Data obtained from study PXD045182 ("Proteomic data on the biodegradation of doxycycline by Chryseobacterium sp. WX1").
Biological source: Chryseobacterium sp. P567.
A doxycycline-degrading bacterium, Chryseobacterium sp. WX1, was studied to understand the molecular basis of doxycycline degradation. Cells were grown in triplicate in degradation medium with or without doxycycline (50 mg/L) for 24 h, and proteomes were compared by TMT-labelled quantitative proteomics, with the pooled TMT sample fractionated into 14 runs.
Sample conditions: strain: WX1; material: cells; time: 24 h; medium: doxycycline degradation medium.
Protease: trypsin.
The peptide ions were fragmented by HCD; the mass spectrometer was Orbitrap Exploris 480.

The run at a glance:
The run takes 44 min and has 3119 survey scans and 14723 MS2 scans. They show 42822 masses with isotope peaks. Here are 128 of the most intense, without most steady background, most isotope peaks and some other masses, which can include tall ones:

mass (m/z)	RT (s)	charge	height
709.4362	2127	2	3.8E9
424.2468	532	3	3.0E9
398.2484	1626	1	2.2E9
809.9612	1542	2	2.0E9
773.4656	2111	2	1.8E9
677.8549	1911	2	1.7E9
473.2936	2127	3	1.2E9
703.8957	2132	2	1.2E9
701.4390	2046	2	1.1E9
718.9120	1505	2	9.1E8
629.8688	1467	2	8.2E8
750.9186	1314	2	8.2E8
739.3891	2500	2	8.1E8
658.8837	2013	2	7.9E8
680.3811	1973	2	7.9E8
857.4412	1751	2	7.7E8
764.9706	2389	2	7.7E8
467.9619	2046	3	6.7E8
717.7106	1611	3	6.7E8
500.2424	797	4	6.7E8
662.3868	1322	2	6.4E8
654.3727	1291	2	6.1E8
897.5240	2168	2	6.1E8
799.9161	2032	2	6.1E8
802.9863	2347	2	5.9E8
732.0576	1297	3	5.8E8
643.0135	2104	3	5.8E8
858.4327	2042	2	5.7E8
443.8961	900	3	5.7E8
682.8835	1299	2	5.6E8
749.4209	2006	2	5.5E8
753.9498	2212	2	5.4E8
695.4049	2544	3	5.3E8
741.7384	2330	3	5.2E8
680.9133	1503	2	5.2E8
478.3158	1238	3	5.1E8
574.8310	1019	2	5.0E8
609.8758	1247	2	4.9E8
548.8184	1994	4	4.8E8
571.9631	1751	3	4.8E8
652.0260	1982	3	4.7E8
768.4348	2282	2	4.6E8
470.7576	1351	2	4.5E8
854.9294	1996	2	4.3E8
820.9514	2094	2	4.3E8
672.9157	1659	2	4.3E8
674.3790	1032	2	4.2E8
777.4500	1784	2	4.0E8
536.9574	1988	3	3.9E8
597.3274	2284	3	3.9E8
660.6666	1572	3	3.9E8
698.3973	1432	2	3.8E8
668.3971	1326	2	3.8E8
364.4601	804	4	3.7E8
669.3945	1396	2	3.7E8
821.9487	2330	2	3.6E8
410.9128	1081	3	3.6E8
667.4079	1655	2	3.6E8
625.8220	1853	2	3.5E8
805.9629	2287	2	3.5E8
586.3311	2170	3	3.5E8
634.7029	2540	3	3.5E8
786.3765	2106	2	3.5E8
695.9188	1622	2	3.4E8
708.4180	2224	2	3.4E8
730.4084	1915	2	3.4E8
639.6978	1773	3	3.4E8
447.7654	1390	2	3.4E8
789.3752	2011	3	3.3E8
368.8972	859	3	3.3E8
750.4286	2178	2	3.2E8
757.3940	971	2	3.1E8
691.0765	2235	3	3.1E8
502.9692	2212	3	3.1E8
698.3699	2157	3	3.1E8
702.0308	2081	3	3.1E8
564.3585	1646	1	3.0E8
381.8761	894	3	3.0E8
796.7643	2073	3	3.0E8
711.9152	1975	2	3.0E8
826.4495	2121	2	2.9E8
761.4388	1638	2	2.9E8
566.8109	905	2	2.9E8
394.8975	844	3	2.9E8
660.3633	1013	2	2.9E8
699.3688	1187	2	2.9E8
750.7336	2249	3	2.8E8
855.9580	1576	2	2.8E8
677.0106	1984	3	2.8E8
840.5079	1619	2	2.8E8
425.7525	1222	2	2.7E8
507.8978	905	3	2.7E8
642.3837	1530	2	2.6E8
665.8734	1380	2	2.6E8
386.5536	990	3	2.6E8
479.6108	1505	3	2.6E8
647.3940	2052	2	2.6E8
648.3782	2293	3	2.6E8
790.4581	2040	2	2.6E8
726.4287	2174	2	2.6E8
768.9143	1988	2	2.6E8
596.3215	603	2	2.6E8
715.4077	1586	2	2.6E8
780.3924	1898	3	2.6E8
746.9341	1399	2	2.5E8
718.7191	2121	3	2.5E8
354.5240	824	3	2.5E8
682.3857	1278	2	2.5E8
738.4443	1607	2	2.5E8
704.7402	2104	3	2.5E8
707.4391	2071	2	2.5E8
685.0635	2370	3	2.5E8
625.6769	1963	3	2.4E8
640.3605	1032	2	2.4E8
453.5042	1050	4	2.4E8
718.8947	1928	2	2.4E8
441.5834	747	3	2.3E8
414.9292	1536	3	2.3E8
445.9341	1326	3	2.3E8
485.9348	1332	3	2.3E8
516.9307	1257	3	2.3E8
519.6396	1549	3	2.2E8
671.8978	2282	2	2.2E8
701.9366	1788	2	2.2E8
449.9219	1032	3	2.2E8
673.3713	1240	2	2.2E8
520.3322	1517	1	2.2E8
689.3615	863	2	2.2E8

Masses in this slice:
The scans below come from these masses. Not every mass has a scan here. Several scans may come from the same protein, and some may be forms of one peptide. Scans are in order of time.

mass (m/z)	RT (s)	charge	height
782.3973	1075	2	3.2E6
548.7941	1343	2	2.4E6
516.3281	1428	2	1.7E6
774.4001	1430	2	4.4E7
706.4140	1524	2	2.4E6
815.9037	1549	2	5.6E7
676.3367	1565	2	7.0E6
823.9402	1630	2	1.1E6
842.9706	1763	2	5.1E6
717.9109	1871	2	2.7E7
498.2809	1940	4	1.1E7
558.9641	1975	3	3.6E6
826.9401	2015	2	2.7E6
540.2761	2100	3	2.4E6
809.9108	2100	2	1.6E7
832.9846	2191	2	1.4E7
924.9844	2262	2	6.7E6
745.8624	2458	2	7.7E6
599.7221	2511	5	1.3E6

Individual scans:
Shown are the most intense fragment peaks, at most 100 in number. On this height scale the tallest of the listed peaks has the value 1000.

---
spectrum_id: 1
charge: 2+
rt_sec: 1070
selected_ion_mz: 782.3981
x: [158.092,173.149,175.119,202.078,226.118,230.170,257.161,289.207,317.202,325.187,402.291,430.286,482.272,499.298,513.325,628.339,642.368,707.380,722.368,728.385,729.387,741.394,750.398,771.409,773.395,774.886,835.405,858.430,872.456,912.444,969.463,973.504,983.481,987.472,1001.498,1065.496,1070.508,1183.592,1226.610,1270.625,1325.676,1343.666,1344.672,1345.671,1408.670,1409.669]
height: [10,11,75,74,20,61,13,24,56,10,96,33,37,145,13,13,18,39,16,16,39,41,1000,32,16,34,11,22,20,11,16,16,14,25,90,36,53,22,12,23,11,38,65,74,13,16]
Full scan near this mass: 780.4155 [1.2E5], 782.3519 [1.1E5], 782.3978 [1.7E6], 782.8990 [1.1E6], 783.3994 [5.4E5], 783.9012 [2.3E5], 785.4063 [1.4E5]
Peak assignments: 158.092 y1-NH3, 175.119 y1, 226.118 internal PGA, 230.170 whole tag, 257.161 y2-NH3, 289.207 a1, 317.202 b1, 325.187 internal PGAV, 402.291 a2, 430.286 b2, 482.272 y5-NH3, 499.298 y5, 513.325 b3-CH4SO, 628.339 y6, 642.368 b4-CH4SO, 729.387 y7, 750.398 precursor-CH4SO 2+, 771.409 b5-CH4SO, 773.395 precursor-H2O 2+, 835.405 b5, 858.430 y8, 872.456 b6-CH4SO, 969.463 y9-H2O, 987.472 y9, 1001.498 b7-CH4SO, 1065.496 b7, 1070.508 y10-CH4SO, 1183.592 y11-CH4SO, 1226.610 b10-CH4SO, 1325.676 b11-CH4SO
Call: [TMT6plex]-SIM[Oxidation]EETEPGAVR 99%

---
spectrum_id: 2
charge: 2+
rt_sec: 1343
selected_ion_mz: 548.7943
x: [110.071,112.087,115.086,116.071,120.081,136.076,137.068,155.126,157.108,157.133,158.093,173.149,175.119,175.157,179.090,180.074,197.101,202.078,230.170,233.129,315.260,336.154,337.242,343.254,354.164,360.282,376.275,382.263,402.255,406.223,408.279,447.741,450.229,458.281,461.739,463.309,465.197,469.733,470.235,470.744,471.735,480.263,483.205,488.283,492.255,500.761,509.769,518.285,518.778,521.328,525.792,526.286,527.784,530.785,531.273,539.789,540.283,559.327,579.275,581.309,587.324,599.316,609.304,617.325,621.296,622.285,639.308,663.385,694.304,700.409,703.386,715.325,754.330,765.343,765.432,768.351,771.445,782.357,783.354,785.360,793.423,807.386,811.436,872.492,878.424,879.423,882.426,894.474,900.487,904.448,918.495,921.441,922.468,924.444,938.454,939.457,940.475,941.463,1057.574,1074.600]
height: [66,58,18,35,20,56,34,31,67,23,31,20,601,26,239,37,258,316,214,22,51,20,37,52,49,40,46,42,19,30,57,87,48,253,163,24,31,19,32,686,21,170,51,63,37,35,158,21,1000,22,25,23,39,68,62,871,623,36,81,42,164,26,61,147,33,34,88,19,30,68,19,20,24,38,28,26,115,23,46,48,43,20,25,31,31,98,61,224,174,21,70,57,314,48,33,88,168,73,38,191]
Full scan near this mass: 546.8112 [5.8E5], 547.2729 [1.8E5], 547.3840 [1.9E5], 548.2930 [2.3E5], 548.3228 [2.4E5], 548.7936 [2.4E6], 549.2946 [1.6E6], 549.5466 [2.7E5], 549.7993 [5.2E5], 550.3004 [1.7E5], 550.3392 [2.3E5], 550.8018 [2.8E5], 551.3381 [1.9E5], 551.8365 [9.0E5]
Peak assignments: 112.087 imm(R-NH3), 157.108 y1-H2O, 158.093 y1-NH3, 175.119 y1, 230.170 whole tag, 315.260 a1, 336.154 internal E[Cation:Na]IA, 343.254 b1, 458.281 b2, 465.197 internal E[Cation:Na]IAE, 488.283 y4, 539.789 precursor-H2O 2+, 540.283 precursor-NH3 2+, 581.309 a3, 609.304 b3, 621.296 y5-H2O, 622.285 y5-NH3, 639.308 y5, 754.330 y6, 765.432 a5, 793.423 b5, 894.474 a6, 922.468 b6
Call: [TMT6plex]-IDEIAER plus a sodium ion in place of a proton (+21.982 Da), site not determined 90%

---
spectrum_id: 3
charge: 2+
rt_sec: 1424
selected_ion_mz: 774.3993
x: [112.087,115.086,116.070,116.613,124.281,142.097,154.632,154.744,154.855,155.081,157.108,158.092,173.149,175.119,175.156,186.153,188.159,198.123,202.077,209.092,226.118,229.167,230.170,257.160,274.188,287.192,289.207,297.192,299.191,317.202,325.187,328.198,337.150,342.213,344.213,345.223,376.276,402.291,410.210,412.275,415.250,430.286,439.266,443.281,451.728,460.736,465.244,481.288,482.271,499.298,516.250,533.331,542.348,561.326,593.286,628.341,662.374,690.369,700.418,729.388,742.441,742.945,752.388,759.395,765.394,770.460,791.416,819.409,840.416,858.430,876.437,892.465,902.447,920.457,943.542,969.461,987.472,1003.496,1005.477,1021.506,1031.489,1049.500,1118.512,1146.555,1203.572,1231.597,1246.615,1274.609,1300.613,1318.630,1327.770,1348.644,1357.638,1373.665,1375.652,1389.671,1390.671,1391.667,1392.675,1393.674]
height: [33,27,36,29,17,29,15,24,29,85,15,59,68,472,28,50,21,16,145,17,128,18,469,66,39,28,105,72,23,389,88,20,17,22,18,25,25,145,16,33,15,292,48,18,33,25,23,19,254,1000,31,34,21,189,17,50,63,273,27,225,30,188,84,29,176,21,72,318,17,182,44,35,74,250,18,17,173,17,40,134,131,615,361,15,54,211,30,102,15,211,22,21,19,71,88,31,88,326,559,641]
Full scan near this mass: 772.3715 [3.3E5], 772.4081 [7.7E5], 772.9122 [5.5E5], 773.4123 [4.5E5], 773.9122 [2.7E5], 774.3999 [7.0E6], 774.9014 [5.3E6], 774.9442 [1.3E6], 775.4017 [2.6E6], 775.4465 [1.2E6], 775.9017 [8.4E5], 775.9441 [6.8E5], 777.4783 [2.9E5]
Relative to scan 1, the neutral mass is about 16.00 Da lighter. The peaks in common include that scan's b1, b2, y1, y5, y6, y7, y8 and y9. Shifted by that mass: scan 1's b5 to 819.409, b7 to 1049.500.
Peak assignments: 112.087 imm(R-NH3), 155.081 internal PG, 157.108 y1-H2O, 158.092 y1-NH3, 175.119 y1, 226.118 internal PGA, 230.170 whole tag, 257.160 y2-NH3, 274.188 y2, 289.207 a1, 317.202 b1, 325.187 internal PGAV, 328.198 y3-NH3, 345.223 y3, 402.291 a2, 412.275 b2-H2O, 430.286 b2, 482.271 y5-NH3, 499.298 y5, 533.331 a3, 561.326 b3, 628.341 y6, 662.374 a4, 690.369 b4, 729.388 y7, 765.394 precursor-H2O 2+, 791.416 a5, 819.409 b5, 840.416 y8-H2O, 858.430 y8, 892.465 a6, 902.447 b6-H2O, 920.457 b6, 969.461 y9-H2O, 987.472 y9, 1021.506 a7, 1031.489 b7-H2O, 1049.500 b7, 1118.512 y10, 1146.555 b8, 1203.572 b9, 1231.597 y11, 1246.615 a10, 1274.609 b10
Call: [TMT6plex]-SIMEETEPGAVR 99%

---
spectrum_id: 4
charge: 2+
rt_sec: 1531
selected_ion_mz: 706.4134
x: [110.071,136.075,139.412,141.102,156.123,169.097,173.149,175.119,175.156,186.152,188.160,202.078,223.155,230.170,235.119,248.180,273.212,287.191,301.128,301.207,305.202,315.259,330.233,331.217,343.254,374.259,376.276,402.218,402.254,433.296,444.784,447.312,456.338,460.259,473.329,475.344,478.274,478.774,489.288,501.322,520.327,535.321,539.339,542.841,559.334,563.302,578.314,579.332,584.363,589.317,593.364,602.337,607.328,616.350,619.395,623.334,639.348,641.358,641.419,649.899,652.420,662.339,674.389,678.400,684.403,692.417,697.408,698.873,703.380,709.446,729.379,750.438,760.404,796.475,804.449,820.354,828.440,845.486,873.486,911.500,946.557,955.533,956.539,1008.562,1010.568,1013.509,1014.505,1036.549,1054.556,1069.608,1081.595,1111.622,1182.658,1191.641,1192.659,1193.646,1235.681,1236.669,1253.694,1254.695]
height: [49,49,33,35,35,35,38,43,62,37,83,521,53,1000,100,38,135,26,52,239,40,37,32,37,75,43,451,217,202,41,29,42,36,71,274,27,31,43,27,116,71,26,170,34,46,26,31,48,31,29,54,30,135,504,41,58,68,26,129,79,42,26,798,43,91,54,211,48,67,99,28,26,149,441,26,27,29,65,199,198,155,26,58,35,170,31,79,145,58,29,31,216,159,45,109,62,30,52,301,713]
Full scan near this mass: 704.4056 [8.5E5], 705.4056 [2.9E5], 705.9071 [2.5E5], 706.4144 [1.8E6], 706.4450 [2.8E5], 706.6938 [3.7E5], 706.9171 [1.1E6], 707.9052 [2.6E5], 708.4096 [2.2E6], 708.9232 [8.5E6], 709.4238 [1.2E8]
Peak assignments: 136.075 imm(Y), 230.170 whole tag, 273.212 a1, 301.207 b1, 374.259 a2, 376.276 y1, 402.254 b2, 473.329 a3, 501.322 b3, 539.339 y2, 616.350 b4, 652.420 y3, 692.417 y4-NH3, 697.408 precursor-H2O 2+, 703.380 b5, 709.446 y4, 760.404 b6, 796.475 y5, 845.486 a7, 873.486 b7, 911.500 y6, 1010.568 y7, 1036.549 b8, 1111.622 y8
Call: [TMT6plex]-ATVN[Deamidated]SGLYK[TMT6plex] 99%

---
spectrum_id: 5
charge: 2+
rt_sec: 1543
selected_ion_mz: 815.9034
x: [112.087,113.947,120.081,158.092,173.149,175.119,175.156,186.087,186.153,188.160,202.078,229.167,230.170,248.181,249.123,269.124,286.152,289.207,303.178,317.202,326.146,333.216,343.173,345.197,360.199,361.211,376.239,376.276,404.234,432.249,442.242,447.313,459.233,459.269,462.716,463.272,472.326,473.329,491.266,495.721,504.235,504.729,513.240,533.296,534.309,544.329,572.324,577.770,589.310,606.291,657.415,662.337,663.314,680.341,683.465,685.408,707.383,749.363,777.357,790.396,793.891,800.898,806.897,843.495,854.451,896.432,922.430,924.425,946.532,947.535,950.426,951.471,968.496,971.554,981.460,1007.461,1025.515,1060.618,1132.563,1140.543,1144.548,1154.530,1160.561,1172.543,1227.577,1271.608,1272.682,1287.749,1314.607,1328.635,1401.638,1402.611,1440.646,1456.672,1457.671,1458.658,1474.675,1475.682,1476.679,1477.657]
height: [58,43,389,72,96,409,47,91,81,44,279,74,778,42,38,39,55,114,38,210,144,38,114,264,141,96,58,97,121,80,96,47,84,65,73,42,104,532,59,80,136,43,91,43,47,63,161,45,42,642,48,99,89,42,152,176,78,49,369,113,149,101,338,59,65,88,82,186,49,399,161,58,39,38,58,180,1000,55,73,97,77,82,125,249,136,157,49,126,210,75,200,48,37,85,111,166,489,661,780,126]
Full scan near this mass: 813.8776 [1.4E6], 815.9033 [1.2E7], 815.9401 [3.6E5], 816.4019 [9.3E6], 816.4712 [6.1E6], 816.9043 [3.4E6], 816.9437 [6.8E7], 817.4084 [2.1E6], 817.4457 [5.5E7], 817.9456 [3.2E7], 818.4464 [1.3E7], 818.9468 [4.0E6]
Peak assignments: 112.087 imm(R-NH3), 120.081 imm(F), 158.092 y1-NH3, 175.119 y1, 186.087 internal GQ, 230.170 whole tag, 249.123 internal FT, 286.152 y2-NH3, 289.207 a1, 303.178 y2, 317.202 b1, 343.173 y3-NH3, 360.199 y3, 376.239 a2, 404.234 b2, 442.242 y4-NH3, 459.269 y4, 463.272 a3, 491.266 b3, 589.310 y5-NH3, 606.291 b4, 663.314 b5, 707.383 y6, 749.363 a6, 777.357 b6, 806.897 precursor-H2O 2+, 854.451 y7, 896.432 a7, 924.425 b7, 951.471 y8-NH3, 968.496 y8, 1007.461 b8-H2O, 1025.515 y9, 1140.543 y10, 1144.548 a9, 1154.530 b9-H2O, 1172.543 b9, 1227.577 y11, 1271.608 b10, 1314.607 y12, 1328.635 b11
Call: [TMT6plex]-SSSDGNFTFVGQR 99%

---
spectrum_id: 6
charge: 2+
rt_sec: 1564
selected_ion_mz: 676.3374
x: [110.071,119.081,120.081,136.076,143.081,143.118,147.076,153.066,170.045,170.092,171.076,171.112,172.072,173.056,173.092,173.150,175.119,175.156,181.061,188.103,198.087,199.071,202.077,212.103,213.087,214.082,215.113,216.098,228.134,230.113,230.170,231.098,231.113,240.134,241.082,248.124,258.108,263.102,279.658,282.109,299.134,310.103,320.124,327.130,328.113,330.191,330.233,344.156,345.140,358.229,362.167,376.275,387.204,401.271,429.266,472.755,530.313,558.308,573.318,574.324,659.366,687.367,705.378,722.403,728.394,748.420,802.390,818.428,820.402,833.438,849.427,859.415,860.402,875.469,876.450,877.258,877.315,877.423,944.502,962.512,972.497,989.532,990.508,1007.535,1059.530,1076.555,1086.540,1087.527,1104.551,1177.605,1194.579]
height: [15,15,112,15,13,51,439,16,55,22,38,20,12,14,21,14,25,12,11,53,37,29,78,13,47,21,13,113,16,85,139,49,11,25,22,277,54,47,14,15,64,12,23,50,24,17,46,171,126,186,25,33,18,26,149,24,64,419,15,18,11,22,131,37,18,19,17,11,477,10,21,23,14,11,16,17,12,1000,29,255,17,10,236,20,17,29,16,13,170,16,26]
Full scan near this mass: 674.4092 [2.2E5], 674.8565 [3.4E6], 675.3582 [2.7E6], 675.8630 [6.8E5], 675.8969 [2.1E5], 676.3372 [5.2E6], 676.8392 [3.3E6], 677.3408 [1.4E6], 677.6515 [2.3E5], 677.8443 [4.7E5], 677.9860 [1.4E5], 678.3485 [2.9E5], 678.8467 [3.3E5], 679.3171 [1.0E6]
Peak assignments: 120.081 imm(F), 143.118 internal GI-CO, 147.076 y1, 171.112 internal GI, 173.056 internal N[Deamidated]G, 188.103 internal NT-CO, 198.087 internal NT-H2O, 216.098 internal NT, 228.134 internal IN, 230.113 y2-H2O, 230.170 whole tag, 231.098 y2-NH3, 248.124 y2, 263.102 internal FN[Deamidated], 320.124 internal FN[Deamidated]G, 330.233 a1, 344.156 y3-H2O, 345.140 y3-NH3, 358.229 b1, 362.167 y3, 401.271 a2, 429.266 b2, 530.313 a3, 558.308 b3, 687.367 b4-H2O, 705.378 b4, 802.390 b5-H2O, 820.402 b5, 849.427 a6, 859.415 b6-H2O, 860.402 b6-NH3, 877.423 b6, 962.512 a7, 972.497 b7-H2O, 990.508 b7, 1076.555 a8, 1086.540 b8-H2O, 1087.527 b8-NH3, 1104.551 b8
Call: [TMT6plex]-QAEFN[Deamidated]GINTQ 99%

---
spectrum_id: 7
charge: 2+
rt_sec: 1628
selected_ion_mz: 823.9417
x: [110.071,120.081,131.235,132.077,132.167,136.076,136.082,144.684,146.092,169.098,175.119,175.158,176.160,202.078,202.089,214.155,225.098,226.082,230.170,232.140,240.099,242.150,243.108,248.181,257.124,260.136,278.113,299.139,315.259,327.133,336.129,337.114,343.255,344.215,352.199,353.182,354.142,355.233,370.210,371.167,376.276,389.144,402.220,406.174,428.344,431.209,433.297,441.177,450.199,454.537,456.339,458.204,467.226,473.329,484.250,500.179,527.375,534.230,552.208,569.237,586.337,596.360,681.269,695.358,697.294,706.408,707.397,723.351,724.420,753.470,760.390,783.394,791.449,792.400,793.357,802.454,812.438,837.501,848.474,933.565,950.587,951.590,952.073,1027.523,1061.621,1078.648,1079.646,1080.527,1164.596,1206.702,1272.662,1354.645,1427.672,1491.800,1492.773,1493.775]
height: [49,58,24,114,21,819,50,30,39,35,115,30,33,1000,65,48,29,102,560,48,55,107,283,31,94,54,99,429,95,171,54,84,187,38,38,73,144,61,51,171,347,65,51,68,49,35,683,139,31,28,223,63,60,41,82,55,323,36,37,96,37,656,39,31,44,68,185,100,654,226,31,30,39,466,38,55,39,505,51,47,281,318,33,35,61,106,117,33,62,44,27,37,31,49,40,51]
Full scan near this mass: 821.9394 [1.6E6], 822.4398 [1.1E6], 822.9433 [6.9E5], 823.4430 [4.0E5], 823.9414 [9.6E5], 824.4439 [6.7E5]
Peak assignments: 136.076 imm(Y), 214.155 internal QL-CO, 230.170 whole tag, 242.150 internal QL, 243.108 internal NQ, 257.124 internal QQ, 278.113 internal YN, 299.139 a2, 327.133 b2, 355.233 internal QLI, 370.210 internal QQL, 371.167 internal NQQ, 376.276 y1, 406.174 internal YNQ, 433.297 y2, 441.177 b3, 484.250 internal NQQL, 534.230 internal YNQQ, 552.208 b4-NH3, 569.237 b4, 596.360 y3, 697.294 b5, 706.408 y4-H2O, 707.397 y4-NH3, 724.420 y4, 793.357 b6-NH3, 837.501 y5, 933.565 y6-NH3, 950.587 y6, 951.590 y6 13C, 1061.621 y7-NH3, 1078.648 y7, 1079.646 y7 13C, 1206.702 y8
Call: YYNQQLIQYGK[TMT6plex] 99%

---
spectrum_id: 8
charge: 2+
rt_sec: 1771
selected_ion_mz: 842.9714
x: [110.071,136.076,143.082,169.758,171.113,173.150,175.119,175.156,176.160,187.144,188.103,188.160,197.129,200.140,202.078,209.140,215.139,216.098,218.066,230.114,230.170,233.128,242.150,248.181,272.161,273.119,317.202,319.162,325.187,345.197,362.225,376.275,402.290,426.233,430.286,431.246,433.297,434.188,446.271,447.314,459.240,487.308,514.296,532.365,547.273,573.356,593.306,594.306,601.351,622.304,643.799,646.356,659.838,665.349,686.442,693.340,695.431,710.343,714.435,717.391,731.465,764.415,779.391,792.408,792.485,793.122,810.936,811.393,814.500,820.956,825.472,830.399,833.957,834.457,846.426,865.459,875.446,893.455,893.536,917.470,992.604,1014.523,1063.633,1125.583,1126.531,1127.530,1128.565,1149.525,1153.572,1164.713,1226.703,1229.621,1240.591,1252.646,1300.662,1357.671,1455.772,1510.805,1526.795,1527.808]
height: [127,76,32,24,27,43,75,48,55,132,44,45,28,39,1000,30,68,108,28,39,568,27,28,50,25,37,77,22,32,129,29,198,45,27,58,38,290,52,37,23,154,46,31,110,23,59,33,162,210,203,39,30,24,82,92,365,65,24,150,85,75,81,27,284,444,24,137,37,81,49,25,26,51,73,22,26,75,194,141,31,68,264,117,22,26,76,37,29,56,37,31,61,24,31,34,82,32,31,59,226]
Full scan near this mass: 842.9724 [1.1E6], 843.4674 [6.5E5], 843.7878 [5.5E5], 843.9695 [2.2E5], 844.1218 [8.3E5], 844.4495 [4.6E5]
Peak assignments: 136.076 imm(Y), 230.170 whole tag, 272.161 internal AVT, 317.202 a1, 345.197 b1, 376.275 y1, 431.246 a2, 433.297 y2, 459.240 b2, 532.365 y3, 594.306 a3, 622.304 b3, 665.349 a4, 693.340 b4, 695.431 y4, 764.415 a5, 792.408 b5, 792.485 y5, 833.957 precursor-H2O 2+, 834.457 precursor-NH3 2+, 865.459 a6, 875.446 b6-H2O, 893.455 b6, 893.536 y6, 992.604 y7, 1063.633 y8, 1125.583 a8, 1153.572 b8, 1226.703 y9, 1252.646 b9
Call: [TMT6plex]-DNYAVTPYVGK[TMT6plex] 99%

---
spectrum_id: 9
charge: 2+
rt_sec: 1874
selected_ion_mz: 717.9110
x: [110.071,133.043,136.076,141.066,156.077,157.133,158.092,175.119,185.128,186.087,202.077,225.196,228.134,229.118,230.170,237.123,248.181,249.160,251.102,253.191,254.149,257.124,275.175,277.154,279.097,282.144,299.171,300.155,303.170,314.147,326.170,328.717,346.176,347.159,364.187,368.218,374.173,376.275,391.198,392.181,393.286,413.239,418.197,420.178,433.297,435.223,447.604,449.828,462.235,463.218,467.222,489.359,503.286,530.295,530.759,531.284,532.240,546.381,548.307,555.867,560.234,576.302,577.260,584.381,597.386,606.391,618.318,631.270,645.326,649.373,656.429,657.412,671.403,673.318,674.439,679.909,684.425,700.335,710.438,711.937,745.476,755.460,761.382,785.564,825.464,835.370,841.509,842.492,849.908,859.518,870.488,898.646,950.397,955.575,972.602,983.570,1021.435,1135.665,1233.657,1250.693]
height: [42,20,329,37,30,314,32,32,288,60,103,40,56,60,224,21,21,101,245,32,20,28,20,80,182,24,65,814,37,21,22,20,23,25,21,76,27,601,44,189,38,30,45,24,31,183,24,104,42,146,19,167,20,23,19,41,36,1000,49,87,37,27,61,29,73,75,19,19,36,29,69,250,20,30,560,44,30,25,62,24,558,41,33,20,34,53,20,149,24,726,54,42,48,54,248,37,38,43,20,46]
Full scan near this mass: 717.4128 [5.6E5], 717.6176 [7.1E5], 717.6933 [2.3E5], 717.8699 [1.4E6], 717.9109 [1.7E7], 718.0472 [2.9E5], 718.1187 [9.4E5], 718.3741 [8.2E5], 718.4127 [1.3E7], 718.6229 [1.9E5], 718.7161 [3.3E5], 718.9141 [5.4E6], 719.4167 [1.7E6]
Peak assignments: 136.076 imm(Y), 157.133 a2, 158.092 internal NA-CO, 185.128 b2, 186.087 internal NA, 228.134 internal LN, 229.118 internal LD, 230.170 whole tag, 249.160 internal YL-CO, 251.102 internal DY-CO, 257.124 internal AQG, 277.154 internal YL, 279.097 internal DY, 282.144 b3-H2O, 299.171 internal LNA, 300.155 b3, 314.147 internal NAQ, 376.275 y1, 391.198 internal YLN, 392.181 internal LDY, 435.223 a4, 462.235 internal YLNA, 463.218 b4, 489.359 y2, 546.381 y3, 548.307 a5, 576.302 b5, 656.429 y4-H2O, 657.412 y4-NH3, 673.318 b6-NH3, 674.439 y4, 745.476 y5, 761.382 b7, 842.492 y6-NH3, 859.518 y6, 955.575 y7-NH3, 972.602 y7, 1135.665 y8, 1233.657 y9-NH3, 1250.693 y9
Call: ALDYLNAQGLK[TMT6plex] 99%

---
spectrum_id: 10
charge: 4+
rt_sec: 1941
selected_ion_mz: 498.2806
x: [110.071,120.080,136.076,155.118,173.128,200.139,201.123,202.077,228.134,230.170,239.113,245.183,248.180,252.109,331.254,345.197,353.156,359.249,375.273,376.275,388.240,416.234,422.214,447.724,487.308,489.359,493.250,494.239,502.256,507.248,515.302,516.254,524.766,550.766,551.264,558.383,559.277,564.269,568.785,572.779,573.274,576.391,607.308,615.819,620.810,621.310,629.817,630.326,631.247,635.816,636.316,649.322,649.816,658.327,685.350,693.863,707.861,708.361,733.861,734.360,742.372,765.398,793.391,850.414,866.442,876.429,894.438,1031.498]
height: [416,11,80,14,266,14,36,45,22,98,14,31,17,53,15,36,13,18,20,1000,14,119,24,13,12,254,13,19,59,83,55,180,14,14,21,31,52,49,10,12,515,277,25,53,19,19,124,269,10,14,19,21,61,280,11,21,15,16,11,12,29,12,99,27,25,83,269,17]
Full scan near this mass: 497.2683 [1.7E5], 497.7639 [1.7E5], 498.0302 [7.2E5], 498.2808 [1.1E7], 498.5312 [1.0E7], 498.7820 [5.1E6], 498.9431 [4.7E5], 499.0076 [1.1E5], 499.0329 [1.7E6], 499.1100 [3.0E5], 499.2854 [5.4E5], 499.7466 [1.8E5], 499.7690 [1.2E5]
Peak assignments: 110.071 imm(H), 136.076 imm(Y), 173.128 internal SL-CO, 200.139 internal NL-CO, 201.123 internal SL, 228.134 internal NL, 230.170 whole tag, 239.113 internal TH, 245.183 y2 2+, 252.109 internal HN, 345.197 b1, 353.156 internal THN, 359.249 y1-NH3, 376.275 y1, 388.240 a2, 416.234 b2, 422.214 internal HNLG, 487.308 a3, 489.359 y2, 507.248 b7-H2O 2+, 515.302 b3, 516.254 b7 2+, 558.383 y3-H2O, 564.269 b8-H2O 2+, 573.274 b8 2+, 576.391 y3, 620.810 b9-H2O 2+, 621.310 b9-H2O 2+ 13C, 629.817 b9 2+, 630.326 b4, 649.322 b10-H2O 2+, 649.816 b10-NH3 2+, 658.327 b10 2+, 707.861 b11 2+, 708.361 b11 2+ 13C, 742.372 b12-H2O 2+, 765.398 a5, 793.391 b5, 866.442 a6, 876.429 b6-H2O, 894.438 b6, 1031.498 b7
Call: [TMT6plex]-DAVDYTHNLGVSLK[TMT6plex] 99%

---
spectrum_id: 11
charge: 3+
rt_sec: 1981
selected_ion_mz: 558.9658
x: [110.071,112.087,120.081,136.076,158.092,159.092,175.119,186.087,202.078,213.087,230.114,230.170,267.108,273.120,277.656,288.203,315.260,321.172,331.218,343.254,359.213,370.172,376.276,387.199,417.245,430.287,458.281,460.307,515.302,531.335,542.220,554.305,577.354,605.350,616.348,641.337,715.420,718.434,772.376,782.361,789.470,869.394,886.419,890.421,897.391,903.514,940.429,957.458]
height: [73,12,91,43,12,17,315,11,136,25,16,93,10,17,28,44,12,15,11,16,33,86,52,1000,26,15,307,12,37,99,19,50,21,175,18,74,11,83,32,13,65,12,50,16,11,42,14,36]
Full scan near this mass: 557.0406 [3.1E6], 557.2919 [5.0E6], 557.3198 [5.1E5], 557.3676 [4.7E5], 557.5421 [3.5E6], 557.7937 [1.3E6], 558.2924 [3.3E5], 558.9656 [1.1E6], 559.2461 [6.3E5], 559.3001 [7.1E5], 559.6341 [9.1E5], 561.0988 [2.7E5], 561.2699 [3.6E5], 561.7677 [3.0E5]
Peak assignments: 110.071 imm(H), 112.087 imm(R-NH3), 120.081 imm(F), 158.092 y1-NH3, 175.119 y1, 186.087 internal AN, 230.170 whole tag, 267.108 internal HE, 277.656 y4 2+, 288.203 y2, 321.172 y5 2+, 331.218 a1, 359.213 b1, 417.245 y3, 430.287 a2, 458.281 b2, 554.305 y4, 577.354 a3, 605.350 b3, 641.337 y5, 718.434 b4, 772.376 y6, 789.470 b5, 869.394 y7-NH3, 886.419 y7, 903.514 b6, 940.429 y8-NH3, 957.458 y8
Call: [TMT6plex]-EVFLANMSHEIR 99%

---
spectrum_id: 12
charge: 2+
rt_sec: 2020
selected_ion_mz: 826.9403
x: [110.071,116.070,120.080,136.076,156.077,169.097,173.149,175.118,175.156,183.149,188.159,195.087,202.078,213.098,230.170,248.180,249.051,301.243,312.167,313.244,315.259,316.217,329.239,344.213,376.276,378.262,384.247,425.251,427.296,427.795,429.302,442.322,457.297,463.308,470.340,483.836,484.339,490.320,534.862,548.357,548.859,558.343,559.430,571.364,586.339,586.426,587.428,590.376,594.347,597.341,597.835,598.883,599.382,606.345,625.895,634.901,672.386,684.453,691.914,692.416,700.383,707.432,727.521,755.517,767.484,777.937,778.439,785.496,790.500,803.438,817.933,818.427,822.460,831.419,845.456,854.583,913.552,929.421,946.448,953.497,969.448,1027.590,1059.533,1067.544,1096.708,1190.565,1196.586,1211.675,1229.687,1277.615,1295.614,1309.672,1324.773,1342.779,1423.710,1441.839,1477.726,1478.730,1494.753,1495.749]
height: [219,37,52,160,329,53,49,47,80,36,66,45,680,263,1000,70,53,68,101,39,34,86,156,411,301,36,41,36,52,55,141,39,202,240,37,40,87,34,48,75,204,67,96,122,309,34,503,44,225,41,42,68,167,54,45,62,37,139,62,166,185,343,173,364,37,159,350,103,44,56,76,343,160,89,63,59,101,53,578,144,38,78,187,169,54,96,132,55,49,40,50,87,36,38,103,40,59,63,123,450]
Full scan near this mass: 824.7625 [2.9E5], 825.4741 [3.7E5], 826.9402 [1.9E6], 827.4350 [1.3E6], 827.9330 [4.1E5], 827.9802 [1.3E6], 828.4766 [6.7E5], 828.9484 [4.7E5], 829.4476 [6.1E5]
Peak assignments: 230.170 whole tag, 316.217 a1, 344.213 b1, 376.276 y1, 429.302 a2, 457.297 b2, 463.308 y2, 558.343 a3, 586.339 b3, 594.347 y3, 672.386 a4, 700.383 b4, 707.432 y4, 817.933 precursor-H2O 2+, 818.427 precursor-NH3 2+, 822.460 y5, 831.419 b5, 929.421 b6-NH3, 946.448 b6, 953.497 y6, 1059.533 b7, 1067.544 y7, 1190.565 b8, 1196.586 y8, 1277.615 b9, 1309.672 y9
Call: [TMT6plex]-NLENMDIMSK[TMT6plex] 99%

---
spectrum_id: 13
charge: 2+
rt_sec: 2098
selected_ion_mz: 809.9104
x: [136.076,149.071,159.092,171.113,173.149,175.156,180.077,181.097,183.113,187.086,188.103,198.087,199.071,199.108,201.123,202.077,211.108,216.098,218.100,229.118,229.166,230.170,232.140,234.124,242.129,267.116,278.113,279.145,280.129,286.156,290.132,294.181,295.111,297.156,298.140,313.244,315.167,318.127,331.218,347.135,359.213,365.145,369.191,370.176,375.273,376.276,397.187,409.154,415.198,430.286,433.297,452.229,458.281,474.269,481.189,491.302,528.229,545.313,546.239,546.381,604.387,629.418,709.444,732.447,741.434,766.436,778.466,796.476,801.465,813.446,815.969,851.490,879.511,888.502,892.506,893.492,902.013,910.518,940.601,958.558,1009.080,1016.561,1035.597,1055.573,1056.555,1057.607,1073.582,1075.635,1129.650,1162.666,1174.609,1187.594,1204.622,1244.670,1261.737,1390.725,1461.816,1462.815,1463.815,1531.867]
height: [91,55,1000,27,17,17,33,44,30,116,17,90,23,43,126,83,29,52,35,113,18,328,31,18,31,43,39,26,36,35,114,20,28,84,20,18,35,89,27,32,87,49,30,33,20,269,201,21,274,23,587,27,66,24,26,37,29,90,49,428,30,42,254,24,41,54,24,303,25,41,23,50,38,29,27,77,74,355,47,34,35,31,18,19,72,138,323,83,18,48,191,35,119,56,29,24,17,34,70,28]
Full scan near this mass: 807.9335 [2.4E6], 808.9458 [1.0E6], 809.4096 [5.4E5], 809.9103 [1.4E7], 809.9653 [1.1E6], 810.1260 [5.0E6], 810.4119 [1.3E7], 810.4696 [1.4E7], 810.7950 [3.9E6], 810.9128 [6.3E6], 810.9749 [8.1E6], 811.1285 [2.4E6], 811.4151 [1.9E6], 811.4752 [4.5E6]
Peak assignments: 136.076 imm(Y), 159.092 imm(W), 171.113 internal LG, 201.123 a2, 211.108 b2-H2O, 229.118 b2, 230.170 whole tag, 267.116 internal MY-CO, 278.113 internal YN, 286.156 internal VW, 290.132 internal WM-CO, 295.111 internal MY, 318.127 internal WM, 347.135 internal YNS-H2O, 365.145 internal YNS, 376.276 y1, 397.187 b3-H2O, 409.154 internal MYN, 415.198 b3, 433.297 y2, 481.189 internal WMY, 528.229 b4-H2O, 546.239 b4, 546.381 y3, 709.444 y4, 778.466 y5-H2O, 796.476 y5, 892.506 y6-H2O, 893.492 y6-NH3, 910.518 y6, 1055.573 y7-H2O, 1056.555 y7-NH3, 1073.582 y7, 1187.594 y8-NH3, 1204.622 y8
Call: EVWMYNSYLGK[TMT6plex] 99%

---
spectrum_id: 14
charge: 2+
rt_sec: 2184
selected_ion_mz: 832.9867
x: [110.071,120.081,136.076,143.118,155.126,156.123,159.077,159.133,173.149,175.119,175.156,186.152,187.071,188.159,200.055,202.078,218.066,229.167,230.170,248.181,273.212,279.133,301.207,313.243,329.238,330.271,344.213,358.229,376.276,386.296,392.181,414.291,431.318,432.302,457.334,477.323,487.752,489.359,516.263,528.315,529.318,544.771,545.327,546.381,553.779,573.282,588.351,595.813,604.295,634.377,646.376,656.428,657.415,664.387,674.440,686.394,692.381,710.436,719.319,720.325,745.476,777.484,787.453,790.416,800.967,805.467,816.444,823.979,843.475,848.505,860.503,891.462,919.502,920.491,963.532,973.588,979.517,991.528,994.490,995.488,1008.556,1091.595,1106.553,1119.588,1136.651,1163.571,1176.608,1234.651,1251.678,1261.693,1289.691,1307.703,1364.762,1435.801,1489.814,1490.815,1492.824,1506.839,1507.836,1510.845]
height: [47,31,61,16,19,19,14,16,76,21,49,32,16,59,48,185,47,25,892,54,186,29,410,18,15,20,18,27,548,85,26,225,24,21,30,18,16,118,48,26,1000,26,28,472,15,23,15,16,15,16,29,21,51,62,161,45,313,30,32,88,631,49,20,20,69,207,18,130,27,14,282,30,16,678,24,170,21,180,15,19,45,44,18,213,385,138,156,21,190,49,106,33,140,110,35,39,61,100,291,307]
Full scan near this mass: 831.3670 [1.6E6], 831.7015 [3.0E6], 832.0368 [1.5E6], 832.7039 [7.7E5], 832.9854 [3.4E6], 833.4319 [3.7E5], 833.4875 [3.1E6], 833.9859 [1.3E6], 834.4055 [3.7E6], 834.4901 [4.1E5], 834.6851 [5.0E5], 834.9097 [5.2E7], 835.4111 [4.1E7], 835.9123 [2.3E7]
Compared with scan 9, this peptide measures about 230.15 Da heavier. The peaks in common include scan 9's y1, y2, y3, y4 and y5. Moved by the same mass: that scan's b7 to 991.528.
Peak assignments: 136.076 imm(Y), 159.077 internal N[Deamidated]A-CO, 187.071 internal N[Deamidated]A, 230.170 whole tag, 273.212 a1, 301.207 b1, 376.276 y1, 386.296 a2, 392.181 internal LDY, 414.291 b2, 489.359 y2, 529.318 b3, 546.381 y3, 656.428 y4-H2O, 657.415 y4-NH3, 664.387 a4, 674.440 y4, 692.381 b4, 745.476 y5, 787.453 b5-H2O, 805.467 b5, 823.979 precursor-H2O 2+, 843.475 y6-NH3, 860.503 y6, 920.491 b6, 963.532 a7, 973.588 y7, 991.528 b7, 1091.595 a8, 1119.588 b8, 1136.651 y8, 1176.608 b9, 1234.651 y9-NH3, 1251.678 y9, 1261.693 a10, 1289.691 b10, 1364.762 y10
Call: [TMT6plex]-ALDYLN[Deamidated]AQGLK[TMT6plex] 99%

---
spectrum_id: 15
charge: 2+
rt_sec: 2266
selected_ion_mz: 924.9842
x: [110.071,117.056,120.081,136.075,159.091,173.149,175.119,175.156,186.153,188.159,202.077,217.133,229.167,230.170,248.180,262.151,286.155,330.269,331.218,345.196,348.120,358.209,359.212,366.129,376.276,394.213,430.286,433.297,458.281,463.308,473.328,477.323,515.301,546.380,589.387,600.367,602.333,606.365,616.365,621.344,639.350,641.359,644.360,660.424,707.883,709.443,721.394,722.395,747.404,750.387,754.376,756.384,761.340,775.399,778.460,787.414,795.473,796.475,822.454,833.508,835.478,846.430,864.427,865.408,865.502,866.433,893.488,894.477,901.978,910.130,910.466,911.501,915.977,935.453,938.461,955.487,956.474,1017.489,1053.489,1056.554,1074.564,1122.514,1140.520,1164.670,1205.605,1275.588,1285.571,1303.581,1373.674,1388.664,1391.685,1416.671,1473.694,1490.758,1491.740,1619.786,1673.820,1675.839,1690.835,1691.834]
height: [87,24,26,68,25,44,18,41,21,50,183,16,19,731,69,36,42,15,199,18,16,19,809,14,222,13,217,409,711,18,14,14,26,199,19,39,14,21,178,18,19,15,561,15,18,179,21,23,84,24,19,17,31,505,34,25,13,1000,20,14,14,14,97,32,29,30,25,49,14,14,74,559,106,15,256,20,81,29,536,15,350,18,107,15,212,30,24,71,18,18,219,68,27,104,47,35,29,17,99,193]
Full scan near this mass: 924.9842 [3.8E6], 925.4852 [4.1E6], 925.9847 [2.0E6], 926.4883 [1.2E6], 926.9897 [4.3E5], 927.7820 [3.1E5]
Relative to scan 13, this peptide measures about 230.15 Da heavier. Recurring here: that scan's y1, y2, y3, y4 and y5.
Peak assignments: 136.075 imm(Y), 159.091 imm(W), 230.170 whole tag, 286.155 internal VW, 331.218 a1, 348.120 internal YN[Deamidated]S-H2O, 359.212 b1, 366.129 internal YN[Deamidated]S, 376.276 y1, 430.286 a2, 433.297 y2, 458.281 b2, 546.380 y3, 616.365 a3, 644.360 b3, 709.443 y4, 747.404 a4, 775.399 b4, 778.460 y5-H2O, 796.475 y5, 893.488 y6-H2O, 894.477 y6-NH3, 910.466 a5, 911.501 y6, 915.977 precursor-H2O 2+, 938.461 b5, 1053.489 b6, 1056.554 y7-H2O, 1074.564 y7, 1122.514 b7-H2O, 1140.520 b7, 1205.605 y8, 1275.588 a8, 1285.571 b8-H2O, 1303.581 b8, 1373.674 y9-H2O, 1391.685 y9, 1416.671 b9, 1473.694 b10, 1490.758 y10
Call: [TMT6plex]-EVWMYN[Deamidated]SYLGK[TMT6plex] 99%

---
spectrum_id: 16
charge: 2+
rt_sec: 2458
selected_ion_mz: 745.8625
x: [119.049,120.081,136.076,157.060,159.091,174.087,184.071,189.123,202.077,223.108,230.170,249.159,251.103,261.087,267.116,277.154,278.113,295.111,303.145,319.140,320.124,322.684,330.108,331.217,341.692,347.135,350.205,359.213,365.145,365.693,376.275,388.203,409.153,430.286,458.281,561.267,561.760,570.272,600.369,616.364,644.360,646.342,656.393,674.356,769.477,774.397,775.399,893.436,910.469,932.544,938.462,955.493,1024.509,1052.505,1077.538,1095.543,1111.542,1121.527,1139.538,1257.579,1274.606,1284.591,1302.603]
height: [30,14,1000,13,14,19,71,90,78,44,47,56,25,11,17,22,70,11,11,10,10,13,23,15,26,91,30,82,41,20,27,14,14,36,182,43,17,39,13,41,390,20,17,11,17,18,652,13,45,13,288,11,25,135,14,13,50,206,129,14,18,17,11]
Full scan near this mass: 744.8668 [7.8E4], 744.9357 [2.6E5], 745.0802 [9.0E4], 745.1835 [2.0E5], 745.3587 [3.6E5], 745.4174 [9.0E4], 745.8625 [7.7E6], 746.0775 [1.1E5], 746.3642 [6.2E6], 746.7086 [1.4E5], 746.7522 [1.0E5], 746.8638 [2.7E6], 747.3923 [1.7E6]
Compared with scan 15, this peptide measures about 358.24 Da lighter. The peaks in common include that scan's b1, b2, b3, b4 and b5.
Peak assignments: 136.076 imm(Y), 159.091 imm(W), 189.123 y2, 223.108 internal SY-CO, 230.170 whole tag, 249.159 internal YL-CO, 251.103 internal SY, 267.116 internal MY-CO, 277.154 internal YL, 278.113 internal YN, 295.111 internal MY, 331.217 a1, 347.135 internal YNS-H2O, 359.213 b1, 365.145 internal YNS, 409.153 internal MYN, 430.286 a2, 458.281 b2, 616.364 a3, 644.360 b3, 775.399 b4, 910.469 a5, 938.462 b5, 1024.509 a6, 1052.505 b6, 1111.542 a7, 1121.527 b7-H2O, 1139.538 b7, 1274.606 a8, 1284.591 b8-H2O, 1302.603 b8
Call: [TMT6plex]-EVWMYNSYLG 99%

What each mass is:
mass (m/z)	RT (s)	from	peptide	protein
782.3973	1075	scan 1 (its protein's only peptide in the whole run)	[TMT6plex]-SIM[Oxidation]EETEPGAVR	Ferritin-like domain-containing protein (A0A411DTP0) (rests on one peptide)
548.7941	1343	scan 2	[TMT6plex]-IDEIAER plus a sodium ion in place of a proton (+21.982 Da), site not determined	DNA starvation/stationary phase protection protein (A0A1Z3W7A2)
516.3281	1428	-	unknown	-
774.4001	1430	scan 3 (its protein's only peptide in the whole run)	[TMT6plex]-SIMEETEPGAVR	Ferritin-like domain-containing protein (A0A411DTP0) (rests on one peptide)
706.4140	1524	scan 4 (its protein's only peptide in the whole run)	[TMT6plex]-ATVN[Deamidated]SGLYK[TMT6plex]	murI (rests on one peptide)
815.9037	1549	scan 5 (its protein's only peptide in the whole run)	[TMT6plex]-SSSDGNFTFVGQR	T9SS type A sorting domain-containing protein (A0A411DP44) (rests on one peptide)
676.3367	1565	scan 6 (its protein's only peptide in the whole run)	[TMT6plex]-QAEFN[Deamidated]GINTQ	Uncharacterized protein (A0A1N7MNP6) (rests on one peptide)
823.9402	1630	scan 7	YYNQQLIQYGK[TMT6plex]	4-alpha-glucanotransferase (A0A411DSE1)
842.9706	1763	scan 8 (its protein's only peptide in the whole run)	[TMT6plex]-DNYAVTPYVGK[TMT6plex]	WG repeat-containing protein (A0A411DRH0) (rests on one peptide)
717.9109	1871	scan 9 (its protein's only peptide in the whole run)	ALDYLNAQGLK[TMT6plex]	Rhodanese-like domain-containing protein (A0A411DQU1) (rests on one peptide)
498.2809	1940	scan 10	[TMT6plex]-DAVDYTHNLGVSLK[TMT6plex]	4-alpha-glucanotransferase (A0A411DSE1)
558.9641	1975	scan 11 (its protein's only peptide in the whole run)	[TMT6plex]-EVFLANMSHEIR	histidine kinase (A0A411DTF1) (rests on one peptide)
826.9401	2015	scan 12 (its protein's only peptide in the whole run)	[TMT6plex]-NLENMDIMSK[TMT6plex]	Rho-GAP domain-containing protein (A0A411DPR1) (rests on one peptide)
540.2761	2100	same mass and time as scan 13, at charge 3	EVWMYNSYLGK[TMT6plex]	DNA starvation/stationary phase protection protein (A0A1Z3W7A2)
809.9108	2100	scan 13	EVWMYNSYLGK[TMT6plex]	DNA starvation/stationary phase protection protein (A0A1Z3W7A2)
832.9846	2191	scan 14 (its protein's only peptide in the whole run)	[TMT6plex]-ALDYLN[Deamidated]AQGLK[TMT6plex]	Rhodanese-like domain-containing protein (A0A411DQU1) (rests on one peptide)
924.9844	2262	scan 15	[TMT6plex]-EVWMYN[Deamidated]SYLGK[TMT6plex]	DNA starvation/stationary phase protection protein (A0A1Z3W7A2)
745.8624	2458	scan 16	[TMT6plex]-EVWMYNSYLG	DNA starvation/stationary phase protection protein (A0A1Z3W7A2)
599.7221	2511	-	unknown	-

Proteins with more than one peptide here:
- Scans 2, 13, 15 and 16: 3 peptides of DNA starvation/stationary phase protection protein (EG352_17110, A0A1Z3W7A2, Chryseobacterium indologenes). These scans cover residues 65-71 and 148-158 of its 158 residues.
- Scans 7 and 10: 2 peptides of 4-alpha-glucanotransferase (EU348_19770, A0A411DSE1, Chryseobacterium indologenes). These scans cover residues 437-450 and 783-793 of its 883 residues.